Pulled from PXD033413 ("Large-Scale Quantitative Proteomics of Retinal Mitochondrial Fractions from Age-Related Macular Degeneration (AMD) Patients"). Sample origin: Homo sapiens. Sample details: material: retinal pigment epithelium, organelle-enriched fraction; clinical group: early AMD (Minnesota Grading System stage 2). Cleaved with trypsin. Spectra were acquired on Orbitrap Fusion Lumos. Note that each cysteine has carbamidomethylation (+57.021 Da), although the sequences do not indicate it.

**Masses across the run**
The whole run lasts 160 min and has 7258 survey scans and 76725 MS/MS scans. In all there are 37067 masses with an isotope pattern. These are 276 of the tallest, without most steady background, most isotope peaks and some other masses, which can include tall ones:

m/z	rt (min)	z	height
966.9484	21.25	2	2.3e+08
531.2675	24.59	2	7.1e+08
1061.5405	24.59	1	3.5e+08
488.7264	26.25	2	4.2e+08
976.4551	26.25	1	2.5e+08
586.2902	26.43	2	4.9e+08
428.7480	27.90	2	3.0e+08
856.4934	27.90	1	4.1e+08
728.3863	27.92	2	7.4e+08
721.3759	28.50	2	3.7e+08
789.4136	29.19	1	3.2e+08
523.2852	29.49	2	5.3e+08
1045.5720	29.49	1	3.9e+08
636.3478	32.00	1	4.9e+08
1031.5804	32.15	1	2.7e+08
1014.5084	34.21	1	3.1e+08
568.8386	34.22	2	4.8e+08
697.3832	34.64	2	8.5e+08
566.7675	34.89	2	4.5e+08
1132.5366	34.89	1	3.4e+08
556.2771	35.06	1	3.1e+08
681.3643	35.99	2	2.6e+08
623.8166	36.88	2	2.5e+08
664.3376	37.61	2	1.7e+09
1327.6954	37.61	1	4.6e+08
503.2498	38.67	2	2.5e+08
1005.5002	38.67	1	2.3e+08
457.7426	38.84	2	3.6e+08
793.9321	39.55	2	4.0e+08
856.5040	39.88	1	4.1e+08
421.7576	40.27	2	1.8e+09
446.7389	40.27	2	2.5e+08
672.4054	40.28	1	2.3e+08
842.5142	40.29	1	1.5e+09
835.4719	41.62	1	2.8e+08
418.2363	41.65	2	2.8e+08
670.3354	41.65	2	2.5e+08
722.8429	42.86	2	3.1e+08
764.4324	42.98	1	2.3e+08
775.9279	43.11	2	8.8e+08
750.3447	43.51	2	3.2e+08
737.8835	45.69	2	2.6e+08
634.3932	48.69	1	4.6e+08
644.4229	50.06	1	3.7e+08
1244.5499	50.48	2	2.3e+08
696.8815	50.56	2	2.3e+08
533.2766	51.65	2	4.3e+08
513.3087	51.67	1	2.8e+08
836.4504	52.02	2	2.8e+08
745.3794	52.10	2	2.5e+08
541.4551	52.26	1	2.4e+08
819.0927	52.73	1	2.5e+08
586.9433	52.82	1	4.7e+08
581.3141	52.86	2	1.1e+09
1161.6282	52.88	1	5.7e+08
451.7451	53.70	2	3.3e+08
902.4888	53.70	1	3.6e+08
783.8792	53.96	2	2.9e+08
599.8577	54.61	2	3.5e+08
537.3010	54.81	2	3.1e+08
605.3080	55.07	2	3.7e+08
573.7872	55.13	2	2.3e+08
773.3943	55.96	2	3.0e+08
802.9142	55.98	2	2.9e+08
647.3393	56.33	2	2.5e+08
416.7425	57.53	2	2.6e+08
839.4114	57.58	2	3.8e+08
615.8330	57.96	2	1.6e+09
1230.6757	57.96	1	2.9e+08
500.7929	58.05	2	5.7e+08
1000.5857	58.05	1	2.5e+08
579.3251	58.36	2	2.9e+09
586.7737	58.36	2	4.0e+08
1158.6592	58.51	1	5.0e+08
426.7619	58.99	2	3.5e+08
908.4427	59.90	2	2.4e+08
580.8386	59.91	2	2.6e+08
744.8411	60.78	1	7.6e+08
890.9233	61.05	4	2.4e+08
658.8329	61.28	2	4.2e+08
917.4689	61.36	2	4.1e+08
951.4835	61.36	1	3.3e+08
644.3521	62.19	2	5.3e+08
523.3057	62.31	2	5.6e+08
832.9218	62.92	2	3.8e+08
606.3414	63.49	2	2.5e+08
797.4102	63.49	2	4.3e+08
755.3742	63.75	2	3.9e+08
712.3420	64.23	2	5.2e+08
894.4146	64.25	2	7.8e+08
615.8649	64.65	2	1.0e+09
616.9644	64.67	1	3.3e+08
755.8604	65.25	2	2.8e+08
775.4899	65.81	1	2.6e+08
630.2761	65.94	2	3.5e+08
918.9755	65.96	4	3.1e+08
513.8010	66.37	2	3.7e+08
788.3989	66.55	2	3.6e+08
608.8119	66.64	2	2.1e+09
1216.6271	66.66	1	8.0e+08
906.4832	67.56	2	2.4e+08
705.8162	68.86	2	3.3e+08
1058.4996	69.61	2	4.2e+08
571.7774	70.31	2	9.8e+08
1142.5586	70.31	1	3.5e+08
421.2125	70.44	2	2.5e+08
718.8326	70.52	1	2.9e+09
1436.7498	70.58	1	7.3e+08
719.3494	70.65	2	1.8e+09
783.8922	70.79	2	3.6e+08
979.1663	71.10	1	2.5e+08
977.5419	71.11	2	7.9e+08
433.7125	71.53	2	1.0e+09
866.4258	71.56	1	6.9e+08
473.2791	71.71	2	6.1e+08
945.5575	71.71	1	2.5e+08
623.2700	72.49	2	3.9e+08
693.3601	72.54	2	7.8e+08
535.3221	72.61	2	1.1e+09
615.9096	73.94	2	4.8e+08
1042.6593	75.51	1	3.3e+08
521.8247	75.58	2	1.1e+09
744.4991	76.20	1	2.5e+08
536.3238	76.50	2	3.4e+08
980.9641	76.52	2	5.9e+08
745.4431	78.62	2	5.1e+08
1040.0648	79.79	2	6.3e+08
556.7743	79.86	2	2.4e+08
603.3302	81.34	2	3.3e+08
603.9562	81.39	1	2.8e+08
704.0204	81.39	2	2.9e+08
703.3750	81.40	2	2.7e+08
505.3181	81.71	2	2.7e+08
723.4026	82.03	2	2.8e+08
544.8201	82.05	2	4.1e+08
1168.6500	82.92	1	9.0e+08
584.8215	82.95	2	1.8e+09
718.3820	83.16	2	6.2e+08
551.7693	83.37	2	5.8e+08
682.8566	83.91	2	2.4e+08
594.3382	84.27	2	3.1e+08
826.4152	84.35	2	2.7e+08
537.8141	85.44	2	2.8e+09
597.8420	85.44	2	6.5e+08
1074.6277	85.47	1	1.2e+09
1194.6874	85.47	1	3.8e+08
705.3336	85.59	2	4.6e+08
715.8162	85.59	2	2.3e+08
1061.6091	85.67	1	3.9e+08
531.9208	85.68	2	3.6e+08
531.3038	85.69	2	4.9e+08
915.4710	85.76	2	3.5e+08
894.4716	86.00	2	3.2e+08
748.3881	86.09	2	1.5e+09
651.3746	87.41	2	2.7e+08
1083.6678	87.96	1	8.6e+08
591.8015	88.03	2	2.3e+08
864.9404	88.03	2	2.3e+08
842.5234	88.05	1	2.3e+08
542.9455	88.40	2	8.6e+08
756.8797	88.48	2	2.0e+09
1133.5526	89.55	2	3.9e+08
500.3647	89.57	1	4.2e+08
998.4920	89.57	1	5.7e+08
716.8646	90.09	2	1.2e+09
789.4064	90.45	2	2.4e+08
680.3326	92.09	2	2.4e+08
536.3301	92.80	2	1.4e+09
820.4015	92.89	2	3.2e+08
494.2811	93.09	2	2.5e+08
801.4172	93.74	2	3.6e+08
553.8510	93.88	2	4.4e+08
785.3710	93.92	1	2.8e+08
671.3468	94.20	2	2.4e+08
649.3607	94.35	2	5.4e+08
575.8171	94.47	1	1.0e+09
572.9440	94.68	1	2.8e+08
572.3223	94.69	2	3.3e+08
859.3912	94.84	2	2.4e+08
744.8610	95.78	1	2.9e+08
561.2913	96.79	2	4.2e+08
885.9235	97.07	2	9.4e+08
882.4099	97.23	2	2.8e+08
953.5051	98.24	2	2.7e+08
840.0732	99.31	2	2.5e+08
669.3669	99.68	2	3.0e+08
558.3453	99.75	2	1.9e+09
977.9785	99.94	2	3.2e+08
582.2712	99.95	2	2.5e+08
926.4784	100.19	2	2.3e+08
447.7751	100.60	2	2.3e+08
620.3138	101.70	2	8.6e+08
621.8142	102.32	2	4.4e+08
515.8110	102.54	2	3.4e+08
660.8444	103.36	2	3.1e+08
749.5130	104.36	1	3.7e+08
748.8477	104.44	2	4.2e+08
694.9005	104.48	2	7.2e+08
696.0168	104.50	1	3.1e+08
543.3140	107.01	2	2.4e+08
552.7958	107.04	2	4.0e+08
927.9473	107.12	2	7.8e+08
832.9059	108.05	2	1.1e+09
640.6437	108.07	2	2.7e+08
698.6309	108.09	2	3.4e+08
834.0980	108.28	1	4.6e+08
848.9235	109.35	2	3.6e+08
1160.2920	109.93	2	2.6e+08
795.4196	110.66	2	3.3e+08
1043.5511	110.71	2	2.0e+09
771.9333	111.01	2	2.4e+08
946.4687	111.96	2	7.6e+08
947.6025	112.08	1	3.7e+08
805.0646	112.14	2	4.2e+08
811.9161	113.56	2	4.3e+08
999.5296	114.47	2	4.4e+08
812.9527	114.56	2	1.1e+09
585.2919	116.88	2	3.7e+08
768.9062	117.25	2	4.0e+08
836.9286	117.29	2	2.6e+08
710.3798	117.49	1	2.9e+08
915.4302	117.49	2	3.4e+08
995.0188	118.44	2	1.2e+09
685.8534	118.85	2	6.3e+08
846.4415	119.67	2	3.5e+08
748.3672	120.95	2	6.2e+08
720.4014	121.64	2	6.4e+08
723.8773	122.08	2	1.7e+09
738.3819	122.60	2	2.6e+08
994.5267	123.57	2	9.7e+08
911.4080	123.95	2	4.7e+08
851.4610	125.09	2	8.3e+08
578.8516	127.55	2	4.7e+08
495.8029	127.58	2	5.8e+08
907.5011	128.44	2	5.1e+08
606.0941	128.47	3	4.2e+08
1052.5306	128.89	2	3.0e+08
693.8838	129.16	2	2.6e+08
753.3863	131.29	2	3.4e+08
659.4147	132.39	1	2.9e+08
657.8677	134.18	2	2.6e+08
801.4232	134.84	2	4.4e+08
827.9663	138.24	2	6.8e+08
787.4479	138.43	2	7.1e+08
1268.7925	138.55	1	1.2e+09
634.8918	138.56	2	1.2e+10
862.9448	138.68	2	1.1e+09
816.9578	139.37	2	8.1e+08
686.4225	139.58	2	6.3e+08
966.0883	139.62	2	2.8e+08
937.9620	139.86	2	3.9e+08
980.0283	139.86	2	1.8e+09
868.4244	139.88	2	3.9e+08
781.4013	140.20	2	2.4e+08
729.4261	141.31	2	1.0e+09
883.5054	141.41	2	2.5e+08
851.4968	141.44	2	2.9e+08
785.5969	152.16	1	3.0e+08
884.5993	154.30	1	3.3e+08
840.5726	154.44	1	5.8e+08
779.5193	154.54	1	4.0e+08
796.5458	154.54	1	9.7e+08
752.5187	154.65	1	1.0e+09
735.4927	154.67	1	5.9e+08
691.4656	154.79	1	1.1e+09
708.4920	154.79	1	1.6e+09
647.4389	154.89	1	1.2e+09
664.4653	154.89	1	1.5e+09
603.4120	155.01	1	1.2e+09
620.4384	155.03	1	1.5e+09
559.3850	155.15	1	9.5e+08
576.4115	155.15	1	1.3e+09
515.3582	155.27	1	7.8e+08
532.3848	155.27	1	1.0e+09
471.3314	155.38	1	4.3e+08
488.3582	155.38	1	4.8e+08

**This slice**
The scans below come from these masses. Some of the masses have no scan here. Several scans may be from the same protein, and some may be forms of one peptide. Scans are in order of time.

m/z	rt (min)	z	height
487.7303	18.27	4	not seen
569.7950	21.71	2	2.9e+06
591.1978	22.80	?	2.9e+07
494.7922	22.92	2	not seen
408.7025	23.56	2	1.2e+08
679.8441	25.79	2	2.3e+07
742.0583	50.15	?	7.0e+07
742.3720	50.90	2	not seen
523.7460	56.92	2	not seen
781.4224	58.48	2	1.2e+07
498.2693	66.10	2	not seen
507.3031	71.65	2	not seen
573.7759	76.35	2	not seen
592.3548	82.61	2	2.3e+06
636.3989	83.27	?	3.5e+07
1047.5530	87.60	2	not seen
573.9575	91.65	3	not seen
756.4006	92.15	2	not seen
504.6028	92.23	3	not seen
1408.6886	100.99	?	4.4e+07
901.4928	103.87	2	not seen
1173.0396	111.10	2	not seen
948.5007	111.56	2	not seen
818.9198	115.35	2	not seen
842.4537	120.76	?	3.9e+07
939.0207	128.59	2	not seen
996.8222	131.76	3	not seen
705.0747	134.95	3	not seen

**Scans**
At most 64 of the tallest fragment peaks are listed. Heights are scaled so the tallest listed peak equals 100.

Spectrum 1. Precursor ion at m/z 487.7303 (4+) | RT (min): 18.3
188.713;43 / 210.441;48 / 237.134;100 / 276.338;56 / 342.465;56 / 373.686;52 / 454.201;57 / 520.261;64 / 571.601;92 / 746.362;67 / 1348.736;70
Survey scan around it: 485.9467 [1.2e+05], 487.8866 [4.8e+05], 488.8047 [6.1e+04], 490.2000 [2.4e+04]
Call: VHTGERPHQCPECGKR - 60%; else other - 40%
Protein: DNA-binding protein REPIN1 (REPIN1, Q9BWE0), if the peptide is right
Ions assigned:
* 520.261 = y4
* 746.362 = y6
* 373.686 = y6^2+
* 237.134 = b2

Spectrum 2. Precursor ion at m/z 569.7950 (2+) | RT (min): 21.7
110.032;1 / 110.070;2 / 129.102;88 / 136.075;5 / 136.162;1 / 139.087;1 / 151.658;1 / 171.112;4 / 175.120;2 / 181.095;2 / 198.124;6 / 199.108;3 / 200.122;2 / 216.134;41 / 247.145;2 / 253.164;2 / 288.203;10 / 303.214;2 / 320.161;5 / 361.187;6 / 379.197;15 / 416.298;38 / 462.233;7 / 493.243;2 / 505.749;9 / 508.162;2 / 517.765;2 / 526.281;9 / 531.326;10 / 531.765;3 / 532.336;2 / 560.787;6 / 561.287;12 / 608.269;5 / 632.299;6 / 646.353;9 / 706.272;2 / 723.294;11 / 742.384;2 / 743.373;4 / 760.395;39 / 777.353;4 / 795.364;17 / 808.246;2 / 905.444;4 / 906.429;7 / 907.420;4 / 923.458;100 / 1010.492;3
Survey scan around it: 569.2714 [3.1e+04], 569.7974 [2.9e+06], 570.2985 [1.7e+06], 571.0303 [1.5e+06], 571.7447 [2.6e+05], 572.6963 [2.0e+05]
Call: SKYNDDIRK - 99%
Protein: Mitochondrial fission 1 protein (FIS1, Q9Y3D6)
Ions assigned:
* 303.214 = y2
* 416.298 = y3
* 531.326 = y4
* 646.353 = y5
* 760.395 = y6
* 923.458 = y7
* 462.233 = y7^2+
* 526.281 = y8^2+
* 216.134 = b2
* 379.197 = b3
* 493.243 = b4
* 608.269 = b5
* 723.294 = b6
* 129.102 = y1-H2O
* 742.384 = y6-H2O
* 743.373 = y6-NH3
* 905.444 = y7-H2O
* 906.429 = y7-NH3
* 517.765 = y8-NH3^2+
* 198.124 = b2-H2O
* 199.108 = b2-NH3
* 361.187 = b3-H2O
* 706.272 = b6-NH3
* 560.787 = precursor-H2O^2+
* 561.287 = precursor-NH3^2+
* 136.075 = imm(Y)

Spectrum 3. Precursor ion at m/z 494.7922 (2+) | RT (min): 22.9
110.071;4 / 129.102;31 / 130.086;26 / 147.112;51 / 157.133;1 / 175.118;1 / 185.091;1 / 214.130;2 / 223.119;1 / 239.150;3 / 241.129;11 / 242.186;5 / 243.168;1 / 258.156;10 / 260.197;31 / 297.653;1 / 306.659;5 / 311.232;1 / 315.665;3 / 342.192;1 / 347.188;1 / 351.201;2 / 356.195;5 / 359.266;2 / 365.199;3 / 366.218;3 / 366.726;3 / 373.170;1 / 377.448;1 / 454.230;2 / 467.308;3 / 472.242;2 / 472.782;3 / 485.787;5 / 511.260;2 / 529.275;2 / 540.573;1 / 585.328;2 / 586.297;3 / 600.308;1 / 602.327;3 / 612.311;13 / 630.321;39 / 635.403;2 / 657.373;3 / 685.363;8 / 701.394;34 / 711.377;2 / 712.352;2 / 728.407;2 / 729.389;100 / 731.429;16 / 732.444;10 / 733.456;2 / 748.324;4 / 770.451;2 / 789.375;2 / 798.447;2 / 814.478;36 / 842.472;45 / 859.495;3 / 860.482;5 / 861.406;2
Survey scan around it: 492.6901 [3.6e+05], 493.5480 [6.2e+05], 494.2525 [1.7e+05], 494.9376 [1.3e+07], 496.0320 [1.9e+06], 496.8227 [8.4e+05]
Call: TRPSSTVIK - 99%
Protein: Heterochromatin protein 1-binding protein 3 (HP1BP3, Q5SSJ5)
Ions assigned:
* 147.112 = y1
* 260.197 = y2
* 359.266 = y3
* 731.429 = y7
* 366.218 = y7^2+
* 258.156 = b2
* 529.275 = b5
* 630.321 = b6
* 315.665 = b6^2+
* 729.389 = b7
* 365.199 = b7^2+
* 842.472 = b8
* 129.102 = y1-H2O
* 130.086 = y1-NH3
* 242.186 = y2-H2O
* 243.168 = y2-NH3
* 241.129 = b2-NH3
* 511.260 = b5-H2O
* 612.311 = b6-H2O
* 306.659 = b6-H2O^2+
* 711.377 = b7-H2O
* 356.195 = b7-H2O^2+
* 602.327 = a6
* 701.394 = a7
* 814.478 = a8
* 485.787 = precursor-H2O^2+
* 185.091 = internal PS
* 373.170 = internal PSST
* 472.242 = internal PSSTV
* 585.328 = internal PSSTVI

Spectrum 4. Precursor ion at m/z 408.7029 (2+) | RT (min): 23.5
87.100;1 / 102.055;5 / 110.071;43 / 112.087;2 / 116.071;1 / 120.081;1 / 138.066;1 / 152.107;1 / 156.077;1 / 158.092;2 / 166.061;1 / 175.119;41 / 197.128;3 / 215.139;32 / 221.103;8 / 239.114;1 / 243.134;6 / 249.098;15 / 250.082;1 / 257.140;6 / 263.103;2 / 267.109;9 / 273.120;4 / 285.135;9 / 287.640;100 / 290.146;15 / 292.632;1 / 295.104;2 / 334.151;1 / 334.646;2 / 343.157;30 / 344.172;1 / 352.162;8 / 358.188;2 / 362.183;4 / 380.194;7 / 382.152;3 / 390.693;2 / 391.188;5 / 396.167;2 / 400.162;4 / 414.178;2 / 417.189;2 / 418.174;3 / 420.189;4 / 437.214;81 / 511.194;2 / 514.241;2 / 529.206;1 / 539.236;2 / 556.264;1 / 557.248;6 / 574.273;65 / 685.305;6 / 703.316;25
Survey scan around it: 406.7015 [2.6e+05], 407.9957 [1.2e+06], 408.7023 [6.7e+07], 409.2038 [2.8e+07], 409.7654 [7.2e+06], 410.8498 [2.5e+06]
Call: unidentified

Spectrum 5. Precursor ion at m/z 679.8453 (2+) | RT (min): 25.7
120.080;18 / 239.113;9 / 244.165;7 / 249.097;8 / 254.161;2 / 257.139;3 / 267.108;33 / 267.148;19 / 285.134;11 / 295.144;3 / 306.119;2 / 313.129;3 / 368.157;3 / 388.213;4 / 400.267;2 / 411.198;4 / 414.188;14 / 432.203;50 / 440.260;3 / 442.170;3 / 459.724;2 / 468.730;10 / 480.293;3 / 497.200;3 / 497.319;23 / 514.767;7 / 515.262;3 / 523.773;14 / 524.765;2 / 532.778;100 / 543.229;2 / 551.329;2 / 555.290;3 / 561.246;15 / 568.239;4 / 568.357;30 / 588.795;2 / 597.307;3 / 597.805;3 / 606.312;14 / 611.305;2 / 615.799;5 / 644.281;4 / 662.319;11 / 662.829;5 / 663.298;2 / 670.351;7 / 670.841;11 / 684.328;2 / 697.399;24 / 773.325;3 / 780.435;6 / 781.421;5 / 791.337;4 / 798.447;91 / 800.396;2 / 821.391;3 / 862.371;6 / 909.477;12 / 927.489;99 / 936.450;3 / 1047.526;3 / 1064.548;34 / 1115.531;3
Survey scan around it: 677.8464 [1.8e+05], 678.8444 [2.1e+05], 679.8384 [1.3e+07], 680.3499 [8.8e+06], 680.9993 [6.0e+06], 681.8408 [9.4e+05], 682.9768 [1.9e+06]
Call: FFHETEAPRPK - 99%
Protein: NADH dehydrogenase [ubiquinone] 1 alpha subcomplex subunit 6 (NDUFA6, P56556)
Ions assigned:
* 244.165 = y2
* 400.267 = y3
* 497.319 = y4
* 568.357 = y5
* 697.399 = y6
* 798.447 = y7
* 927.489 = y8
* 1064.548 = y9
* 532.778 = y9^2+
* 606.312 = y10^2+
* 295.144 = b2
* 432.203 = b3
* 561.246 = b4
* 791.337 = b6
* 862.371 = b7
* 1115.531 = b9
* 480.293 = y4-NH3
* 551.329 = y5-NH3
* 780.435 = y7-H2O
* 781.421 = y7-NH3
* 909.477 = y8-H2O
* 1047.526 = y9-NH3
* 523.773 = y9-H2O^2+
* 597.307 = y10-H2O^2+
* 414.188 = b3-H2O
* 644.281 = b5-H2O
* 773.325 = b6-H2O
* 267.148 = a2
* 670.841 = precursor-H2O^2+
* 239.113 = internal HE-CO
* 249.097 = internal HE-H2O
* 254.161 = internal PR
* 257.139 = internal FH-CO
* 267.108 = internal HE
* 285.134 = internal FH
* 368.157 = internal HET
* 497.200 = internal HETE
* 120.080 = imm(F)
* 597.805 = y10-H2O^2+ 13C

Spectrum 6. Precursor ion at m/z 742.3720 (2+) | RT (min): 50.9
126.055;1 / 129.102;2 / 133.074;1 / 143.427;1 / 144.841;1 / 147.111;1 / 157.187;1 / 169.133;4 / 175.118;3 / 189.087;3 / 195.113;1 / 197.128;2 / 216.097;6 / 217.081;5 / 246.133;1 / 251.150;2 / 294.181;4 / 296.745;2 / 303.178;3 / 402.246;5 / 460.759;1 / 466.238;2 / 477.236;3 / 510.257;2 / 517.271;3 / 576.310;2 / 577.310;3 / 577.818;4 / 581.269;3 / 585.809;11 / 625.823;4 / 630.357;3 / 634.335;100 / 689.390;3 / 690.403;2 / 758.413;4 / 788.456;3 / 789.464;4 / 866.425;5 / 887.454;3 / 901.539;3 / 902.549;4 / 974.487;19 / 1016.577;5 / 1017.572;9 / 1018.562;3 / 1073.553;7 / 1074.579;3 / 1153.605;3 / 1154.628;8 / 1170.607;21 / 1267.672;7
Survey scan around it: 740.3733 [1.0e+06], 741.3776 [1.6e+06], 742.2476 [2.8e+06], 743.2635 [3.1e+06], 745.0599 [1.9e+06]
Call: SEPPVSEQLDVAGR - 99%
Protein: Phosphofurin acidic cluster sorting protein 1 (PACS1, Q6VY07)
Ions assigned:
* 175.118 = y1
* 303.178 = y3
* 402.246 = y4
* 517.271 = y5
* 630.357 = y6
* 758.413 = y7
* 887.454 = y8
* 974.487 = y9
* 1073.553 = y10
* 1170.607 = y11
* 585.809 = y11^2+
* 1267.672 = y12
* 634.335 = y12^2+
* 217.081 = b2
* 510.257 = b5
* 625.823 = y12-NH3^2+
* 189.087 = a2
* 169.133 = internal PV-CO
* 195.113 = internal PP
* 197.128 = internal PV
* 294.181 = internal PPV
Further peaks fit a co-eluting peptide: SQIHDIVLVGGSTR, 2+, precursor 741.41. Ions: b2 216.097, b4 466.238, y5 477.236, y6 576.310, b5 581.269, y7 689.390, y8 788.456, y9 901.539, y10 1016.577

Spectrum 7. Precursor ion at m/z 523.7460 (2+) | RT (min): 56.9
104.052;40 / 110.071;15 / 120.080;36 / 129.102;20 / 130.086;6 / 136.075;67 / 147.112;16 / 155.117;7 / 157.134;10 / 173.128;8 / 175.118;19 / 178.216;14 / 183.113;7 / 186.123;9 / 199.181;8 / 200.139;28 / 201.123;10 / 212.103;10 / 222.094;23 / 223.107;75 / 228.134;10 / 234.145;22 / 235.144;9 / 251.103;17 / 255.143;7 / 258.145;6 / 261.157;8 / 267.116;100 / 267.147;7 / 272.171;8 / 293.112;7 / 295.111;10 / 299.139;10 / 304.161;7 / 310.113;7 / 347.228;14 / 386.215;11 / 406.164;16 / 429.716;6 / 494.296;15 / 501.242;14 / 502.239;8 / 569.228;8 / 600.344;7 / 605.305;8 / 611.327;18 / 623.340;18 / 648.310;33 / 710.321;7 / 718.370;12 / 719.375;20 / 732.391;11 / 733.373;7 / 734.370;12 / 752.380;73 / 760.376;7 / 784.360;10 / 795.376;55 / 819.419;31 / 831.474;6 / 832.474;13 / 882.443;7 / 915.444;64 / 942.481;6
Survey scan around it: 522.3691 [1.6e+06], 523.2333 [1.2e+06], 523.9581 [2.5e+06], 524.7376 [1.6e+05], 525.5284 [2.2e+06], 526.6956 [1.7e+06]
Call: MYEEFLSK - 99%
Protein: cAMP-dependent protein kinase type I-alpha regulatory subunit (PRKAR1A, P10644) (or a close relative)
Ions assigned:
* 147.112 = y1
* 234.145 = y2
* 347.228 = y3
* 494.296 = y4
* 623.340 = y5
* 752.380 = y6
* 915.444 = y7
* 295.111 = b2
* 129.102 = y1-H2O
* 130.086 = y1-NH3
* 734.370 = y6-H2O
* 267.116 = a2
* 173.128 = internal LS-CO
* 183.113 = internal LS-H2O
* 201.123 = internal LS
* 261.157 = internal FL
* 293.112 = internal YE
* 104.052 = imm(M)
* 120.080 = imm(F)
* 136.075 = imm(Y)
Further peaks fit a co-eluting peptide: SYFFDNPR, 2+, precursor 523.24. Ions: y1 175.118, b2 251.103, y2 272.171, y3 386.215, y4 501.242, y5 648.310, y6 795.376

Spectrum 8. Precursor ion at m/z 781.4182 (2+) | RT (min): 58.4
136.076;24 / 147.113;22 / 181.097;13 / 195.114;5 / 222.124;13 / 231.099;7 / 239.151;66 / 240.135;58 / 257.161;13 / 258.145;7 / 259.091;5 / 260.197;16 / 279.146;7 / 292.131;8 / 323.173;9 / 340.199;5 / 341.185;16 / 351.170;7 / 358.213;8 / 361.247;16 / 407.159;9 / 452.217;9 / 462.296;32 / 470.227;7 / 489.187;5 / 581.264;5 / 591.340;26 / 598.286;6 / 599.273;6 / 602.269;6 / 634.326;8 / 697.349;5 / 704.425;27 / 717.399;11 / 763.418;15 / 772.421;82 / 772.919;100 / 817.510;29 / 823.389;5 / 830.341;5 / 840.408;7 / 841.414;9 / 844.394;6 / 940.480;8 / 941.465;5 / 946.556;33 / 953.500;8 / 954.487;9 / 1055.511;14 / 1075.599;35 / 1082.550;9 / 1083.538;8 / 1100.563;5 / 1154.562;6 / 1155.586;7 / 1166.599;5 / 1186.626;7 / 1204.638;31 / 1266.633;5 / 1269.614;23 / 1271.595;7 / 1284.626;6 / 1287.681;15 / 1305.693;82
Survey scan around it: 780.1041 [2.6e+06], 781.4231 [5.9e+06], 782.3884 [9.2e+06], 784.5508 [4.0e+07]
Call: QKTEEELLETTLK - 99%
Protein: Liver carboxylesterase 1 (CES1, P23141)
Ions assigned:
* 147.113 = y1
* 260.197 = y2
* 361.247 = y3
* 462.296 = y4
* 591.340 = y5
* 704.425 = y6
* 817.510 = y7
* 946.556 = y8
* 1075.599 = y9
* 1204.638 = y10
* 1305.693 = y11
* 717.399 = y12^2+
* 257.161 = b2
* 358.213 = b3
* 1100.563 = b9
* 1186.626 = y10-H2O
* 1287.681 = y11-H2O
* 239.151 = b2-H2O
* 240.135 = b2-NH3
* 340.199 = b3-H2O
* 341.185 = b3-NH3
* 470.227 = b4-NH3
* 598.286 = b5-H2O
* 599.273 = b5-NH3
* 840.408 = b7-H2O
* 841.414 = b7-NH3
* 953.500 = b8-H2O
* 954.487 = b8-NH3
* 1082.550 = b9-H2O
* 1083.538 = b9-NH3
* 1284.626 = b11-H2O
* 772.421 = precursor-H2O^2+
* 772.919 = precursor-NH3^2+
* 231.099 = internal TE
* 489.187 = internal TEEE

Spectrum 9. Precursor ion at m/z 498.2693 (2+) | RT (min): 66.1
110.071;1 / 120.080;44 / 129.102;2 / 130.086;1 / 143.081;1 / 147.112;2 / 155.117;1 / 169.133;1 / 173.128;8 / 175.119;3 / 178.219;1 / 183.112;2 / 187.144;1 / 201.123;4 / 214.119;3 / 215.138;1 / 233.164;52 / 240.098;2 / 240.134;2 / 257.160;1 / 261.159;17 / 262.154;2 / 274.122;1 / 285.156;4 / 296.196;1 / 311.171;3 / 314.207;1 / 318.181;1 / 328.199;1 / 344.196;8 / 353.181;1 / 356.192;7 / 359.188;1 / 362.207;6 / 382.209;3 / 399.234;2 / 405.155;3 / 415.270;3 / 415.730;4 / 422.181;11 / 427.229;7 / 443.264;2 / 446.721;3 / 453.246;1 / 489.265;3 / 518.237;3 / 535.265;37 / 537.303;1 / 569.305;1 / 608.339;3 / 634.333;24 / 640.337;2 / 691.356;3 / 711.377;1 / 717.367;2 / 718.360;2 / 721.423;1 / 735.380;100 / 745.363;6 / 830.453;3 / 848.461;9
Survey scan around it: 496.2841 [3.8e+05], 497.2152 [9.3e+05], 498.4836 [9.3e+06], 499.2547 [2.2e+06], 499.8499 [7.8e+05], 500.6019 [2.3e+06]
Call: FLTVLCSR - 99%
Protein: Annexin A4 (ANXA4, P09525)
Ions assigned:
* 175.119 = y1
* 262.154 = y2
* 422.181 = y3
* 535.265 = y4
* 634.333 = y5
* 735.380 = y6
* 848.461 = y7
* 261.159 = b2
* 362.207 = b3
* 405.155 = y3-NH3
* 518.237 = y4-NH3
* 717.367 = y6-H2O
* 718.360 = y6-NH3
* 359.188 = y6-H2O^2+
* 830.453 = y7-H2O
* 415.730 = y7-H2O^2+
* 344.196 = b3-H2O
* 443.264 = b4-H2O
* 233.164 = a2
* 489.265 = precursor-H2O^2+
* 173.128 = internal TV-CO
* 183.112 = internal TV-H2O
* 187.144 = internal LT-CO
* 201.123 = internal TV
* 215.138 = internal LT
* 274.122 = internal LC
* 296.196 = internal LTV-H2O
* 314.207 = internal LTV
* 120.080 = imm(F)

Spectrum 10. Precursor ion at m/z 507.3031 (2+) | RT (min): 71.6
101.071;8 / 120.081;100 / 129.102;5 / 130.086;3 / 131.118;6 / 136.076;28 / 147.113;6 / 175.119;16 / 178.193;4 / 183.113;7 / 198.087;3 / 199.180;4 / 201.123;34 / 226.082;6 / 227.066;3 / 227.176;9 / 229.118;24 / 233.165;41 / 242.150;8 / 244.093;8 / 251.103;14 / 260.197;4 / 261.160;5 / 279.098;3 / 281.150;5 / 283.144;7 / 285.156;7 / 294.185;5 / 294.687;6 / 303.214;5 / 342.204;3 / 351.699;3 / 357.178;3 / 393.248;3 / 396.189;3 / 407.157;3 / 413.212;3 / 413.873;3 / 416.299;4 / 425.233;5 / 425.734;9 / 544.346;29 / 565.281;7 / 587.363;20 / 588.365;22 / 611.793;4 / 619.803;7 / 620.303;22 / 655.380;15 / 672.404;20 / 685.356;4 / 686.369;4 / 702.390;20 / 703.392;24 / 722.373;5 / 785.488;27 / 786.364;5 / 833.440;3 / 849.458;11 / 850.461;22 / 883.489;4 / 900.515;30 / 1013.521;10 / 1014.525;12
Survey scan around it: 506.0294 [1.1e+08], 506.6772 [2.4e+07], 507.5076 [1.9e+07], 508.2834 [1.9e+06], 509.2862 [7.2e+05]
Call: LDLQGNLLK - 99%
Protein: Chondroadherin-like protein (CHADL, Q6NUI6)
Ions assigned:
* 147.113 = y1
* 260.197 = y2
* 544.346 = y5
* 672.404 = y6
* 785.488 = y7
* 393.248 = y7^2+
* 900.515 = y8
* 229.118 = b2
* 342.204 = b3
* 129.102 = y1-H2O
* 130.086 = y1-NH3
* 655.380 = y6-NH3
* 883.489 = y8-NH3
* 850.461 = b8-NH3
* 201.123 = a2
* 285.156 = internal GNL
* 357.178 = internal DLQ
* 413.212 = internal LQGN
* 101.071 = imm(Q)
Further peaks fit a co-eluting peptide: FLQDYFDGNLKR, 3+, precursor 505.92. Ions: y1 175.119, b2 261.160, y2 303.214, y3 416.299, y5 587.363, y6 702.390, y7 849.458

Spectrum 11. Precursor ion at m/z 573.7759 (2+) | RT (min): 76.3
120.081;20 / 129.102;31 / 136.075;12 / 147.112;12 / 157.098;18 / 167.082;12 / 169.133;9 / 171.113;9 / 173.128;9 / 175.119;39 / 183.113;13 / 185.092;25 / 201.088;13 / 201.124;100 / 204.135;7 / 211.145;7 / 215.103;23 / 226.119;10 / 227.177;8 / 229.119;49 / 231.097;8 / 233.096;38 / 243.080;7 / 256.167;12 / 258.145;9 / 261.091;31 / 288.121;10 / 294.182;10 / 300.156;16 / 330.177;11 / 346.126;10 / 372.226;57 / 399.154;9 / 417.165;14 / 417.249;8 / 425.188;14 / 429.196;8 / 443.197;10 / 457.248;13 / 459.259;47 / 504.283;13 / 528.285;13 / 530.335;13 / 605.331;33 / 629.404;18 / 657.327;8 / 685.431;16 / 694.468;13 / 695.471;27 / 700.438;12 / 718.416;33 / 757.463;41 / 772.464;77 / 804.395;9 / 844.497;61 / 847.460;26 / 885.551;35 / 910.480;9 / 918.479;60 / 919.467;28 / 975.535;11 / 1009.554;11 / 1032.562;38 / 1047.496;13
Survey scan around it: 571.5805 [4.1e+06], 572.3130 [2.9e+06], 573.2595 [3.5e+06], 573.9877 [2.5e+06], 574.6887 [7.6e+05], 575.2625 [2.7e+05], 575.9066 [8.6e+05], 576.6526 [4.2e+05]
Call: VENFEAYFK - 99%
Protein: Receptor-type tyrosine-protein phosphatase eta (PTPRJ, Q12913)
Ions assigned:
* 147.112 = y1
* 294.182 = y2
* 457.248 = y3
* 528.285 = y4
* 657.327 = y5
* 804.395 = y6
* 229.119 = b2
* 129.102 = y1-H2O
* 201.124 = a2
* 120.081 = imm(F)
* 136.075 = imm(Y)
Further peaks fit a co-eluting peptide: EMISLLSPQK, 2+, precursor 573.31. Ions: b2 261.091, y3 372.226, y4 459.259, y6 685.431, y7 772.464

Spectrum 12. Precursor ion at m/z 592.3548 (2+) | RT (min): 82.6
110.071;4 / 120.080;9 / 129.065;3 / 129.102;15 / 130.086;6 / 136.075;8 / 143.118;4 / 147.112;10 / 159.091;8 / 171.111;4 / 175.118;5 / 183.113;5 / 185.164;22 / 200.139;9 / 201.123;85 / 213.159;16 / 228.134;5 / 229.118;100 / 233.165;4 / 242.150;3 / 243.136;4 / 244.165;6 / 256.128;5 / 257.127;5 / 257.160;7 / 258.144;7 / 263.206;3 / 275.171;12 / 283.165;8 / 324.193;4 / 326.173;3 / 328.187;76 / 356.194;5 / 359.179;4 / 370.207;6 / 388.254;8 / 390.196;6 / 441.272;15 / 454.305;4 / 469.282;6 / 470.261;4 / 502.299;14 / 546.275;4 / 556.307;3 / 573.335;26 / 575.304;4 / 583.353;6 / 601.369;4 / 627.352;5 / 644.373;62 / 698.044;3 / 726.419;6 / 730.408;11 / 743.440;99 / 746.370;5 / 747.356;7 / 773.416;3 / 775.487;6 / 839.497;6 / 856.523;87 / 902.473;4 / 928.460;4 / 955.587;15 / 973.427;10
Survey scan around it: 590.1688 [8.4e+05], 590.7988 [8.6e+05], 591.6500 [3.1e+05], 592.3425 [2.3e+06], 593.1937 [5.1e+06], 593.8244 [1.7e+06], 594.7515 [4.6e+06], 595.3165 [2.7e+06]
Call: DLVIVAANLQK - 99%
Protein: Serine/threonine-protein kinase OSR1 (OXSR1, O95747)
Ions assigned:
* 147.112 = y1
* 275.171 = y2
* 388.254 = y3
* 502.299 = y4
* 573.335 = y5
* 644.373 = y6
* 743.440 = y7
* 856.523 = y8
* 955.587 = y9
* 229.118 = b2
* 328.187 = b3
* 441.272 = b4
* 129.102 = y1-H2O
* 130.086 = y1-NH3
* 257.160 = y2-H2O
* 258.144 = y2-NH3
* 556.307 = y5-NH3
* 726.419 = y7-NH3
* 839.497 = y8-NH3
* 201.123 = a2
* 583.353 = precursor-H2O^2+
* 143.118 = internal VA-CO
* 171.111 = internal VA
* 185.164 = internal LV-CO
* 200.139 = internal NL-CO
* 213.159 = internal LV
* 228.134 = internal NL
* 242.150 = internal LQ
* 356.194 = internal NLQ
* 370.207 = internal AANL

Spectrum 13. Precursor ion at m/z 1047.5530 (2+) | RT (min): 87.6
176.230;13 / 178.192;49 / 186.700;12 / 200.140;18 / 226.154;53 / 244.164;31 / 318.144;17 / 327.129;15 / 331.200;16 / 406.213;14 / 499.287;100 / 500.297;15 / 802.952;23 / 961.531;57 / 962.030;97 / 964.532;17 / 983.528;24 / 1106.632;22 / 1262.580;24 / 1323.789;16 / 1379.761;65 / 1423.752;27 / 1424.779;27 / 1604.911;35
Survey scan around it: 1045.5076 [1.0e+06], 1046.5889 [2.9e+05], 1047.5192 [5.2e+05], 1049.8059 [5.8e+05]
Call: GDPGYPKPISVWQGIPASPK - 90%
Protein: Matrix metalloproteinase-15 (MMP15, P51511)
Ions assigned:
* 244.164 = y2
* 331.200 = y3
* 499.287 = y5
* 983.528 = y9
* 1379.761 = y13
* 1604.911 = y15
* 802.952 = y15^2+
* 961.531 = y18^2+
* 327.129 = b4
* 226.154 = y2-H2O
* 318.144 = internal PGY
* 962.030 = y18^2+ 13C

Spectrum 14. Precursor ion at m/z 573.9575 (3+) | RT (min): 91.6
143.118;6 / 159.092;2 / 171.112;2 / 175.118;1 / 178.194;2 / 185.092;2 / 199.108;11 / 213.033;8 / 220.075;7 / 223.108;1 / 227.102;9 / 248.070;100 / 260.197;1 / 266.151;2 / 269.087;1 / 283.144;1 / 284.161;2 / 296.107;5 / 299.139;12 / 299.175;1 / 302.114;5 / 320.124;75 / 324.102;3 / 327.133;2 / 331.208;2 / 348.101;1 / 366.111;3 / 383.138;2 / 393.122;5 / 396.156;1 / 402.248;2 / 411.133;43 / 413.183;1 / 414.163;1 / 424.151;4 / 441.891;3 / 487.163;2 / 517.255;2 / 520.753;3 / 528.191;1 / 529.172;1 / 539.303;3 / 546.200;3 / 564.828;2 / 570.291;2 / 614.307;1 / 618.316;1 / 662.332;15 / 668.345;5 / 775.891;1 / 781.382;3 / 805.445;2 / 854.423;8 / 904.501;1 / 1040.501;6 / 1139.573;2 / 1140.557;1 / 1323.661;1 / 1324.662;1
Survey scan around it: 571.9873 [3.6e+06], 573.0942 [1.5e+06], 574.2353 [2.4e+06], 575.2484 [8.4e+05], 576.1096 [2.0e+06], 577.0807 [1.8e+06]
Call: GLPEPSVWWEHAGVR - 99%
Protein: Inactive tyrosine-protein kinase 7 (PTK7, Q13308)
Ions assigned:
* 175.118 = y1
* 331.208 = y3
* 402.248 = y4
* 539.303 = y5
* 668.345 = y6
* 854.423 = y7
* 1040.501 = y8
* 520.753 = y8^2+
* 1139.573 = y9
* 570.291 = y9^2+
* 1323.661 = y11
* 662.332 = y11^2+
* 517.255 = y13^3+
* 171.112 = b2
* 143.118 = a2
* 159.092 = imm(W)
* 1324.662 = y11 13C

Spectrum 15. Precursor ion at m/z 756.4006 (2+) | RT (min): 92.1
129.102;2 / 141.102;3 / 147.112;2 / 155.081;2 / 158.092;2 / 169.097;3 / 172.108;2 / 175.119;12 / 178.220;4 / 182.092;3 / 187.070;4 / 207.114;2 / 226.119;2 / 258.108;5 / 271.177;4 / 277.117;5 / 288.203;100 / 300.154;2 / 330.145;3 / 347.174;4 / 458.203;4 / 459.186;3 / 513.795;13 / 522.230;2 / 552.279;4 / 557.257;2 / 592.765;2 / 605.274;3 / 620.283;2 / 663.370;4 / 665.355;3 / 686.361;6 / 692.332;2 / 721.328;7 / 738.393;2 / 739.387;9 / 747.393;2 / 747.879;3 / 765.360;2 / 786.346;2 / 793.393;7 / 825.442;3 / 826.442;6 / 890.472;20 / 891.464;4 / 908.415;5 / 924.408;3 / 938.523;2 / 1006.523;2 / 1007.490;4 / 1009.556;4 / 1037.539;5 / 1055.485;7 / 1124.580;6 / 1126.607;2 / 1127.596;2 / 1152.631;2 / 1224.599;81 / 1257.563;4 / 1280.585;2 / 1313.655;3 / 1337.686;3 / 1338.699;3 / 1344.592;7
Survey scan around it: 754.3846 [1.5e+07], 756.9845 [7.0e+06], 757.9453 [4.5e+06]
Call: GEALDALRPWDLR - 99%
Protein: Chondroadherin-like protein (CHADL, Q6NUI6)
Ions assigned:
* 175.119 = y1
* 288.203 = y2
* 686.361 = y5
* 513.795 = y8^2+
* 663.370 = y11^2+
* 187.070 = b2
* 258.108 = b3
* 557.257 = b6
* 826.442 = b8
* 1224.599 = b11
* 1337.686 = b12
* 158.092 = y1-NH3
* 271.177 = y2-NH3
* 825.442 = y6-NH3
* 938.523 = y7-NH3
* 1009.556 = y8-NH3
* 1124.580 = y9-NH3
* 747.393 = precursor-H2O^2+
* 300.154 = internal ALD
* 1338.699 = b12 13C

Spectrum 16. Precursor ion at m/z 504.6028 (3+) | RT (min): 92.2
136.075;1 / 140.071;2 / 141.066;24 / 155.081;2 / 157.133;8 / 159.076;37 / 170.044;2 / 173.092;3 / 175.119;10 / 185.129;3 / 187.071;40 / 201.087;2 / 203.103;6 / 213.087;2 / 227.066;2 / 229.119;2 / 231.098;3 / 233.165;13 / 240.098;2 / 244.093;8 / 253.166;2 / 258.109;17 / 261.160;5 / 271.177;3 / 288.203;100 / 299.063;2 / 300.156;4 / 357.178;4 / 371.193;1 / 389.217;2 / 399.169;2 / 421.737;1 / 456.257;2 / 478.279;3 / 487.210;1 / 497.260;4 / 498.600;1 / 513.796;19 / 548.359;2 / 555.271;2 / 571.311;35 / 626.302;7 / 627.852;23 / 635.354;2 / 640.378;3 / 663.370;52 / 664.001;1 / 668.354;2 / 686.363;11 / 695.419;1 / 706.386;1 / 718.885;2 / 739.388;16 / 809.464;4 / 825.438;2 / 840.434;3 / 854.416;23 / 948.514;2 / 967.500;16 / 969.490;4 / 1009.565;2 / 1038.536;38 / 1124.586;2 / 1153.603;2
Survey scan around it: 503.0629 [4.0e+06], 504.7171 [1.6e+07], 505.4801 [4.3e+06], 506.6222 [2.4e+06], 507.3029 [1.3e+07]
Same neutral mass as scan 15, at another charge and at about the same time. The peaks in common include scan 15's b2, b3, y1, y2, y5, y8^2+ and y11^2+.
Call: GEALDALRPWDLR - 99%
Protein: Chondroadherin-like protein (CHADL, Q6NUI6)
Ions assigned:
* 175.119 = y1
* 288.203 = y2
* 686.363 = y5
* 421.737 = y6^2+
* 478.279 = y7^2+
* 513.796 = y8^2+
* 571.311 = y9^2+
* 627.852 = y10^2+
* 663.370 = y11^2+
* 187.071 = b2
* 258.109 = b3
* 371.193 = b4
* 271.177 = y2-NH3
* 668.354 = y5-H2O
* 825.438 = y6-NH3
* 1009.565 = y8-NH3
* 1124.586 = y9-NH3
* 718.885 = y12-H2O^2+
* 240.098 = b3-H2O
* 159.076 = a2
* 498.600 = precursor-H2O^3+
* 157.133 = internal AL-CO
* 173.092 = internal EA-CO
* 185.129 = internal AL
* 201.087 = internal EA
* 229.119 = internal LD
* 300.156 = internal ALD
* 399.169 = internal PWD
* 456.257 = internal DALR
* 555.271 = internal RPWD
Further peaks fit a co-eluting peptide: TEAEIAHIALETLEGHQR, 4+, precursor 505.26. Ions: b2 231.098, y4 497.260, y5 626.302, y6 739.388, y7 840.434, y10 1153.603

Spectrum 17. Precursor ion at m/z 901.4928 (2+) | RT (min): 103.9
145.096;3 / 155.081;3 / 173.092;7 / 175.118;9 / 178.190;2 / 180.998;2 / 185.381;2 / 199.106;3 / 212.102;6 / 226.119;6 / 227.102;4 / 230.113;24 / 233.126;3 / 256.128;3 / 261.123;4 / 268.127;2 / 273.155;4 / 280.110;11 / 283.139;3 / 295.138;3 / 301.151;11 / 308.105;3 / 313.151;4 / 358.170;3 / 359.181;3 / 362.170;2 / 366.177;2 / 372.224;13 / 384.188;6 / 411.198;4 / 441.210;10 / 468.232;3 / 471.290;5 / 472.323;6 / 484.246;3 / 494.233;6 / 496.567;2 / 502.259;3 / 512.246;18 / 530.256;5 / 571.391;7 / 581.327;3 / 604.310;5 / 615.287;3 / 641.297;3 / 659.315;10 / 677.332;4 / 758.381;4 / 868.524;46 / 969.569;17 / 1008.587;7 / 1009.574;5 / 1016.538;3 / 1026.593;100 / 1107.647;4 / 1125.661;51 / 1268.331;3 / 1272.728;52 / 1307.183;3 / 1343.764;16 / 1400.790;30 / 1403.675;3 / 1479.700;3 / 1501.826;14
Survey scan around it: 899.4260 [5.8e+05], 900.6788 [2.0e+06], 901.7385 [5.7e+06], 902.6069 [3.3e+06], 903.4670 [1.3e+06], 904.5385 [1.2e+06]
Call: TAGATGAFVGTPAEVALIR - 99%
Protein: Mitochondrial 2-oxoglutarate/malate carrier protein (SLC25A11, Q02978)
Ions assigned:
* 175.118 = y1
* 472.323 = y4
* 571.391 = y5
* 868.524 = y8
* 969.569 = y9
* 1026.593 = y10
* 1125.661 = y11
* 1272.728 = y12
* 1343.764 = y13
* 1400.790 = y14
* 1501.826 = y15
* 173.092 = b2
* 230.113 = b3
* 301.151 = b4
* 530.256 = b7
* 1008.587 = y10-H2O
* 1009.574 = y10-NH3
* 1107.647 = y11-H2O
* 155.081 = b2-H2O
* 212.102 = b3-H2O
* 283.139 = b4-H2O
* 384.188 = b5-H2O
* 441.210 = b6-H2O
* 512.246 = b7-H2O
* 659.315 = b8-H2O
* 758.381 = b9-H2O
* 145.096 = a2
* 273.155 = a4
* 502.259 = a7
* 199.106 = internal TP
* 256.128 = internal GTP
* 581.327 = internal PAEVAL

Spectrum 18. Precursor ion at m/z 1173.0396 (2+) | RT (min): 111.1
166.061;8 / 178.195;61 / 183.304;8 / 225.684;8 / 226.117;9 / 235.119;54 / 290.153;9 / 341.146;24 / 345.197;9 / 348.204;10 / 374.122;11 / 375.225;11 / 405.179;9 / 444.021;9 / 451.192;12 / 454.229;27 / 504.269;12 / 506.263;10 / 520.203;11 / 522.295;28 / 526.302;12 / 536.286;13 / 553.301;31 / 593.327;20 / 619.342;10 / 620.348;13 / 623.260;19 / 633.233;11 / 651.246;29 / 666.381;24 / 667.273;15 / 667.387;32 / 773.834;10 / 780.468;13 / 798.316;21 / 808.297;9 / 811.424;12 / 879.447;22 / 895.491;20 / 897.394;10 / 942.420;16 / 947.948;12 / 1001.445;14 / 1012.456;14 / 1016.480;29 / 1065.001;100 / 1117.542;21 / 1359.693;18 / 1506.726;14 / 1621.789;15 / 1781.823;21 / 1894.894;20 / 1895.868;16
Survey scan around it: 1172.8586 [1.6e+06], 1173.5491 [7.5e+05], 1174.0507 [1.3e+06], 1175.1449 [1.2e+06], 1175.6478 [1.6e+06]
Call: TDPHLCDFLETHFLDEEVK - 99%
Protein: Ferritin light chain (FTL, P02792)
Ions assigned:
* 375.225 = y3
* 504.269 = y4
* 879.447 = y7
* 1117.542 = y9
* 1359.693 = y11
* 1506.726 = y12
* 1621.789 = y13
* 1781.823 = y14
* 1894.894 = y15
* 947.948 = y15^2+
* 1016.480 = y16^2+
* 1065.001 = y17^2+
* 451.192 = b4
* 348.204 = internal PHL
* 374.122 = internal DEE
* 623.260 = internal PHLCD

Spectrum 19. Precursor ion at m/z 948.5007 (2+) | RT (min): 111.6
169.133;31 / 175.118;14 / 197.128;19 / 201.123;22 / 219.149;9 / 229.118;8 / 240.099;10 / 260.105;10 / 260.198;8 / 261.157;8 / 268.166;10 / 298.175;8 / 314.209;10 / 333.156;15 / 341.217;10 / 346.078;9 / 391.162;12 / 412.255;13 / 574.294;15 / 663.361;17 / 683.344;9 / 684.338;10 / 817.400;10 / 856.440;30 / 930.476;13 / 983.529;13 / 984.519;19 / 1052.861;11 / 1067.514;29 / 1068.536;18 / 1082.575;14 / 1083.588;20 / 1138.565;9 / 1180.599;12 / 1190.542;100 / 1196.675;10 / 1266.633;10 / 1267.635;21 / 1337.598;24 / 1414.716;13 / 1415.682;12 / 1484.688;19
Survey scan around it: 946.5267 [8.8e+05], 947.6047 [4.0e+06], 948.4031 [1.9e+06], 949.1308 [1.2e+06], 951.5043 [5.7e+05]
Call: ALPSLFSLHLQDNAVDR - 99%
Protein: Chondroadherin-like protein (CHADL, Q6NUI6)
Ions assigned:
* 175.118 = y1
* 574.294 = y5
* 930.476 = y8
* 1067.514 = y9
* 1180.599 = y10
* 1267.635 = y11
* 1414.716 = y12
* 856.440 = y15^2+
* 298.175 = internal LPS

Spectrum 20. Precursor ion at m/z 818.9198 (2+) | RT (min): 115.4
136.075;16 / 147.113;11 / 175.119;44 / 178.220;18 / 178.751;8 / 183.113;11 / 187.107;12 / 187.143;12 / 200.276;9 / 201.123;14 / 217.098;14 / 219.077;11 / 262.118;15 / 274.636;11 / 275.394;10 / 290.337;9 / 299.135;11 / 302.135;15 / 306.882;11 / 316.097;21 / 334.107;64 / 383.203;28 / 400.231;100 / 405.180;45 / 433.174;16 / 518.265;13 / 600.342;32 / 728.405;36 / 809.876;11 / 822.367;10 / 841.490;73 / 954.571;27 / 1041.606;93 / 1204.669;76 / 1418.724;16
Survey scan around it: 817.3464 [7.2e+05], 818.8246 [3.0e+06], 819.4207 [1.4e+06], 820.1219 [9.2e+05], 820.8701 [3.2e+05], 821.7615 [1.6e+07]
Call: MSDVYSILQSIPQR - 99%
Protein: Exostosin-2 (EXT2, Q93063)
Ions assigned:
* 175.119 = y1
* 400.231 = y3
* 600.342 = y5
* 728.405 = y6
* 841.490 = y7
* 954.571 = y8
* 1041.606 = y9
* 1204.669 = y10
* 219.077 = b2
* 334.107 = b3
* 433.174 = b4
* 383.203 = y3-NH3
* 316.097 = b3-H2O
* 405.180 = a4
* 183.113 = internal SI-H2O
* 201.123 = internal SI
* 302.135 = internal SDV
* 136.075 = imm(Y)

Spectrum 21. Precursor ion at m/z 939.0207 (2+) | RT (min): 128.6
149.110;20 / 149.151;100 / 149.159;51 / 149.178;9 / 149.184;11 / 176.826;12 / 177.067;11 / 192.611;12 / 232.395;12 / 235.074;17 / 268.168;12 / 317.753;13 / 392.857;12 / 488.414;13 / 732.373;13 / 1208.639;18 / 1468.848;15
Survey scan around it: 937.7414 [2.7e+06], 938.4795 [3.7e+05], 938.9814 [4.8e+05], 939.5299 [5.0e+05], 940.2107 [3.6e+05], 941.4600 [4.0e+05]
Call: unknown

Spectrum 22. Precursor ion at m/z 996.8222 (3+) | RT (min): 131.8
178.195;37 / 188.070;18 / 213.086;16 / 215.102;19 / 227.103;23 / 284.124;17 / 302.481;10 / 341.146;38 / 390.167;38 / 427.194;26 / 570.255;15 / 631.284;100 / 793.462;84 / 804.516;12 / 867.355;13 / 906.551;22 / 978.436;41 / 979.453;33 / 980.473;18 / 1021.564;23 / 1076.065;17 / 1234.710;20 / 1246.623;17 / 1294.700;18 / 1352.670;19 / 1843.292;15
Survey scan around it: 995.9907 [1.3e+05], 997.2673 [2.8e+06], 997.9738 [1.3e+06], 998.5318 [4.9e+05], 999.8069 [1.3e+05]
Call: VDAPDPGADPLASSVNGMCLDIPAHLSIR - 60%; else other - 40%
Protein: Tectonic-2 (TCTN2, Q96GX1), if the peptide is right
Ions assigned:
* 793.462 = y7
* 906.551 = y8
* 1021.564 = y9
* 1294.700 = y11
* 1076.065 = y20^2+
* 215.102 = b2
* 284.124 = internal DAP
* 341.146 = internal DPGA

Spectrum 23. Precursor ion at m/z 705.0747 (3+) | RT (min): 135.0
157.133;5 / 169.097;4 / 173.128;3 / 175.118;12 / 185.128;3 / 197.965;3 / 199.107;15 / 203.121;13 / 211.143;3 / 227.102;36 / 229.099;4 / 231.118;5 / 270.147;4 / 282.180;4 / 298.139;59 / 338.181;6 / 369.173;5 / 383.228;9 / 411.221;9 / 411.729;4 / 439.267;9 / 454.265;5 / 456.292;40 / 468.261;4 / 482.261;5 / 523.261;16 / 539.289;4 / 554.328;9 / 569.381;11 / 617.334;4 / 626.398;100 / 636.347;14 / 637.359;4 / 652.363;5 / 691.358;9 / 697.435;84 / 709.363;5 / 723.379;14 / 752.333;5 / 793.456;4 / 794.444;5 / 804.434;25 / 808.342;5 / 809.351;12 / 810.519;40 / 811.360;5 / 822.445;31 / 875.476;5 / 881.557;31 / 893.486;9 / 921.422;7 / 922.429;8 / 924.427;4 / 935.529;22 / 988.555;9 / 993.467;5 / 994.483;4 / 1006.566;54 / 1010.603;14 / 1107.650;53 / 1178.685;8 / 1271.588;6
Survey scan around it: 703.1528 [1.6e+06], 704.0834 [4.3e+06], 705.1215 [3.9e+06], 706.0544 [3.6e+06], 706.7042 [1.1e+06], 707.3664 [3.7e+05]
Call: LSHNALSVLAPEALAGLPALR - 99%
Protein: Chondroadherin-like protein (CHADL, Q6NUI6)
Ions assigned:
* 175.118 = y1
* 456.292 = y4
* 569.381 = y5
* 626.398 = y6
* 697.435 = y7
* 810.519 = y8
* 881.557 = y9
* 1010.603 = y10
* 1107.650 = y11
* 554.328 = y11^2+
* 1178.685 = y12
* 338.181 = b3
* 523.261 = b5
* 636.347 = b6
* 723.379 = b7
* 822.445 = b8
* 411.729 = b8^2+
* 935.529 = b9
* 1006.566 = b10
* 439.267 = y4-NH3
* 804.434 = b8-H2O
* 988.555 = b10-H2O
* 173.128 = a2
* 157.133 = internal AL-CO
* 169.097 = internal AP
* 185.128 = internal AL
* 199.107 = internal PE-CO
* 211.143 = internal LP
* 227.102 = internal PE
* 282.180 = internal LAP
* 298.139 = internal APE
* 411.221 = internal LAPE
* 482.261 = internal PEALA

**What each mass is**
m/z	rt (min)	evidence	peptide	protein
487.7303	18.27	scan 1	VHTGERPHQCPECGKR (uncertain)	REPIN1, if the peptide is right
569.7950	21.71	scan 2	SKYNDDIRK	FIS1
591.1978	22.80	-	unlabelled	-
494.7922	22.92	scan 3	TRPSSTVIK	HP1BP3
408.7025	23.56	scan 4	unlabelled	-
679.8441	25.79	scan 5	FFHETEAPRPK	NDUFA6
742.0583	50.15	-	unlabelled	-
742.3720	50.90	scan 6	SEPPVSEQLDVAGR	PACS1
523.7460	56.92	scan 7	MYEEFLSK	PRKAR1A (or a close relative)
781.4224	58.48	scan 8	QKTEEELLETTLK	CES1
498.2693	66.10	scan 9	FLTVLCSR	ANXA4
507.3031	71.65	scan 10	LDLQGNLLK	CHADL
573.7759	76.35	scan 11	VENFEAYFK	PTPRJ
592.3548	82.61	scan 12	DLVIVAANLQK	OXSR1
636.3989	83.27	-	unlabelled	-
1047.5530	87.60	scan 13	GDPGYPKPISVWQGIPASPK	MMP15
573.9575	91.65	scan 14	GLPEPSVWWEHAGVR	PTK7
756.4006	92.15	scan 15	GEALDALRPWDLR	CHADL
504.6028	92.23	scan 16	GEALDALRPWDLR	CHADL
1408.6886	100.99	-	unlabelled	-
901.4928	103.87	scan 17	TAGATGAFVGTPAEVALIR	SLC25A11
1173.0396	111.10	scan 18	TDPHLCDFLETHFLDEEVK	FTL
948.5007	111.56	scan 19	ALPSLFSLHLQDNAVDR	CHADL
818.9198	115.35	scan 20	MSDVYSILQSIPQR	EXT2
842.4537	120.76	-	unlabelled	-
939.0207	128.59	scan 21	unlabelled	-
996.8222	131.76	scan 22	VDAPDPGADPLASSVNGMCLDIPAHLSIR (uncertain)	TCTN2, if the peptide is right
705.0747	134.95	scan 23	LSHNALSVLAPEALAGLPALR	CHADL

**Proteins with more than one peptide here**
- Scans 10, 15, 16, 19 and 23: 4 peptides of Chondroadherin-like protein (CHADL, Q6NUI6). These scans cover residues 67-75, 189-209, 344-356 and 519-535 of its 762 residues.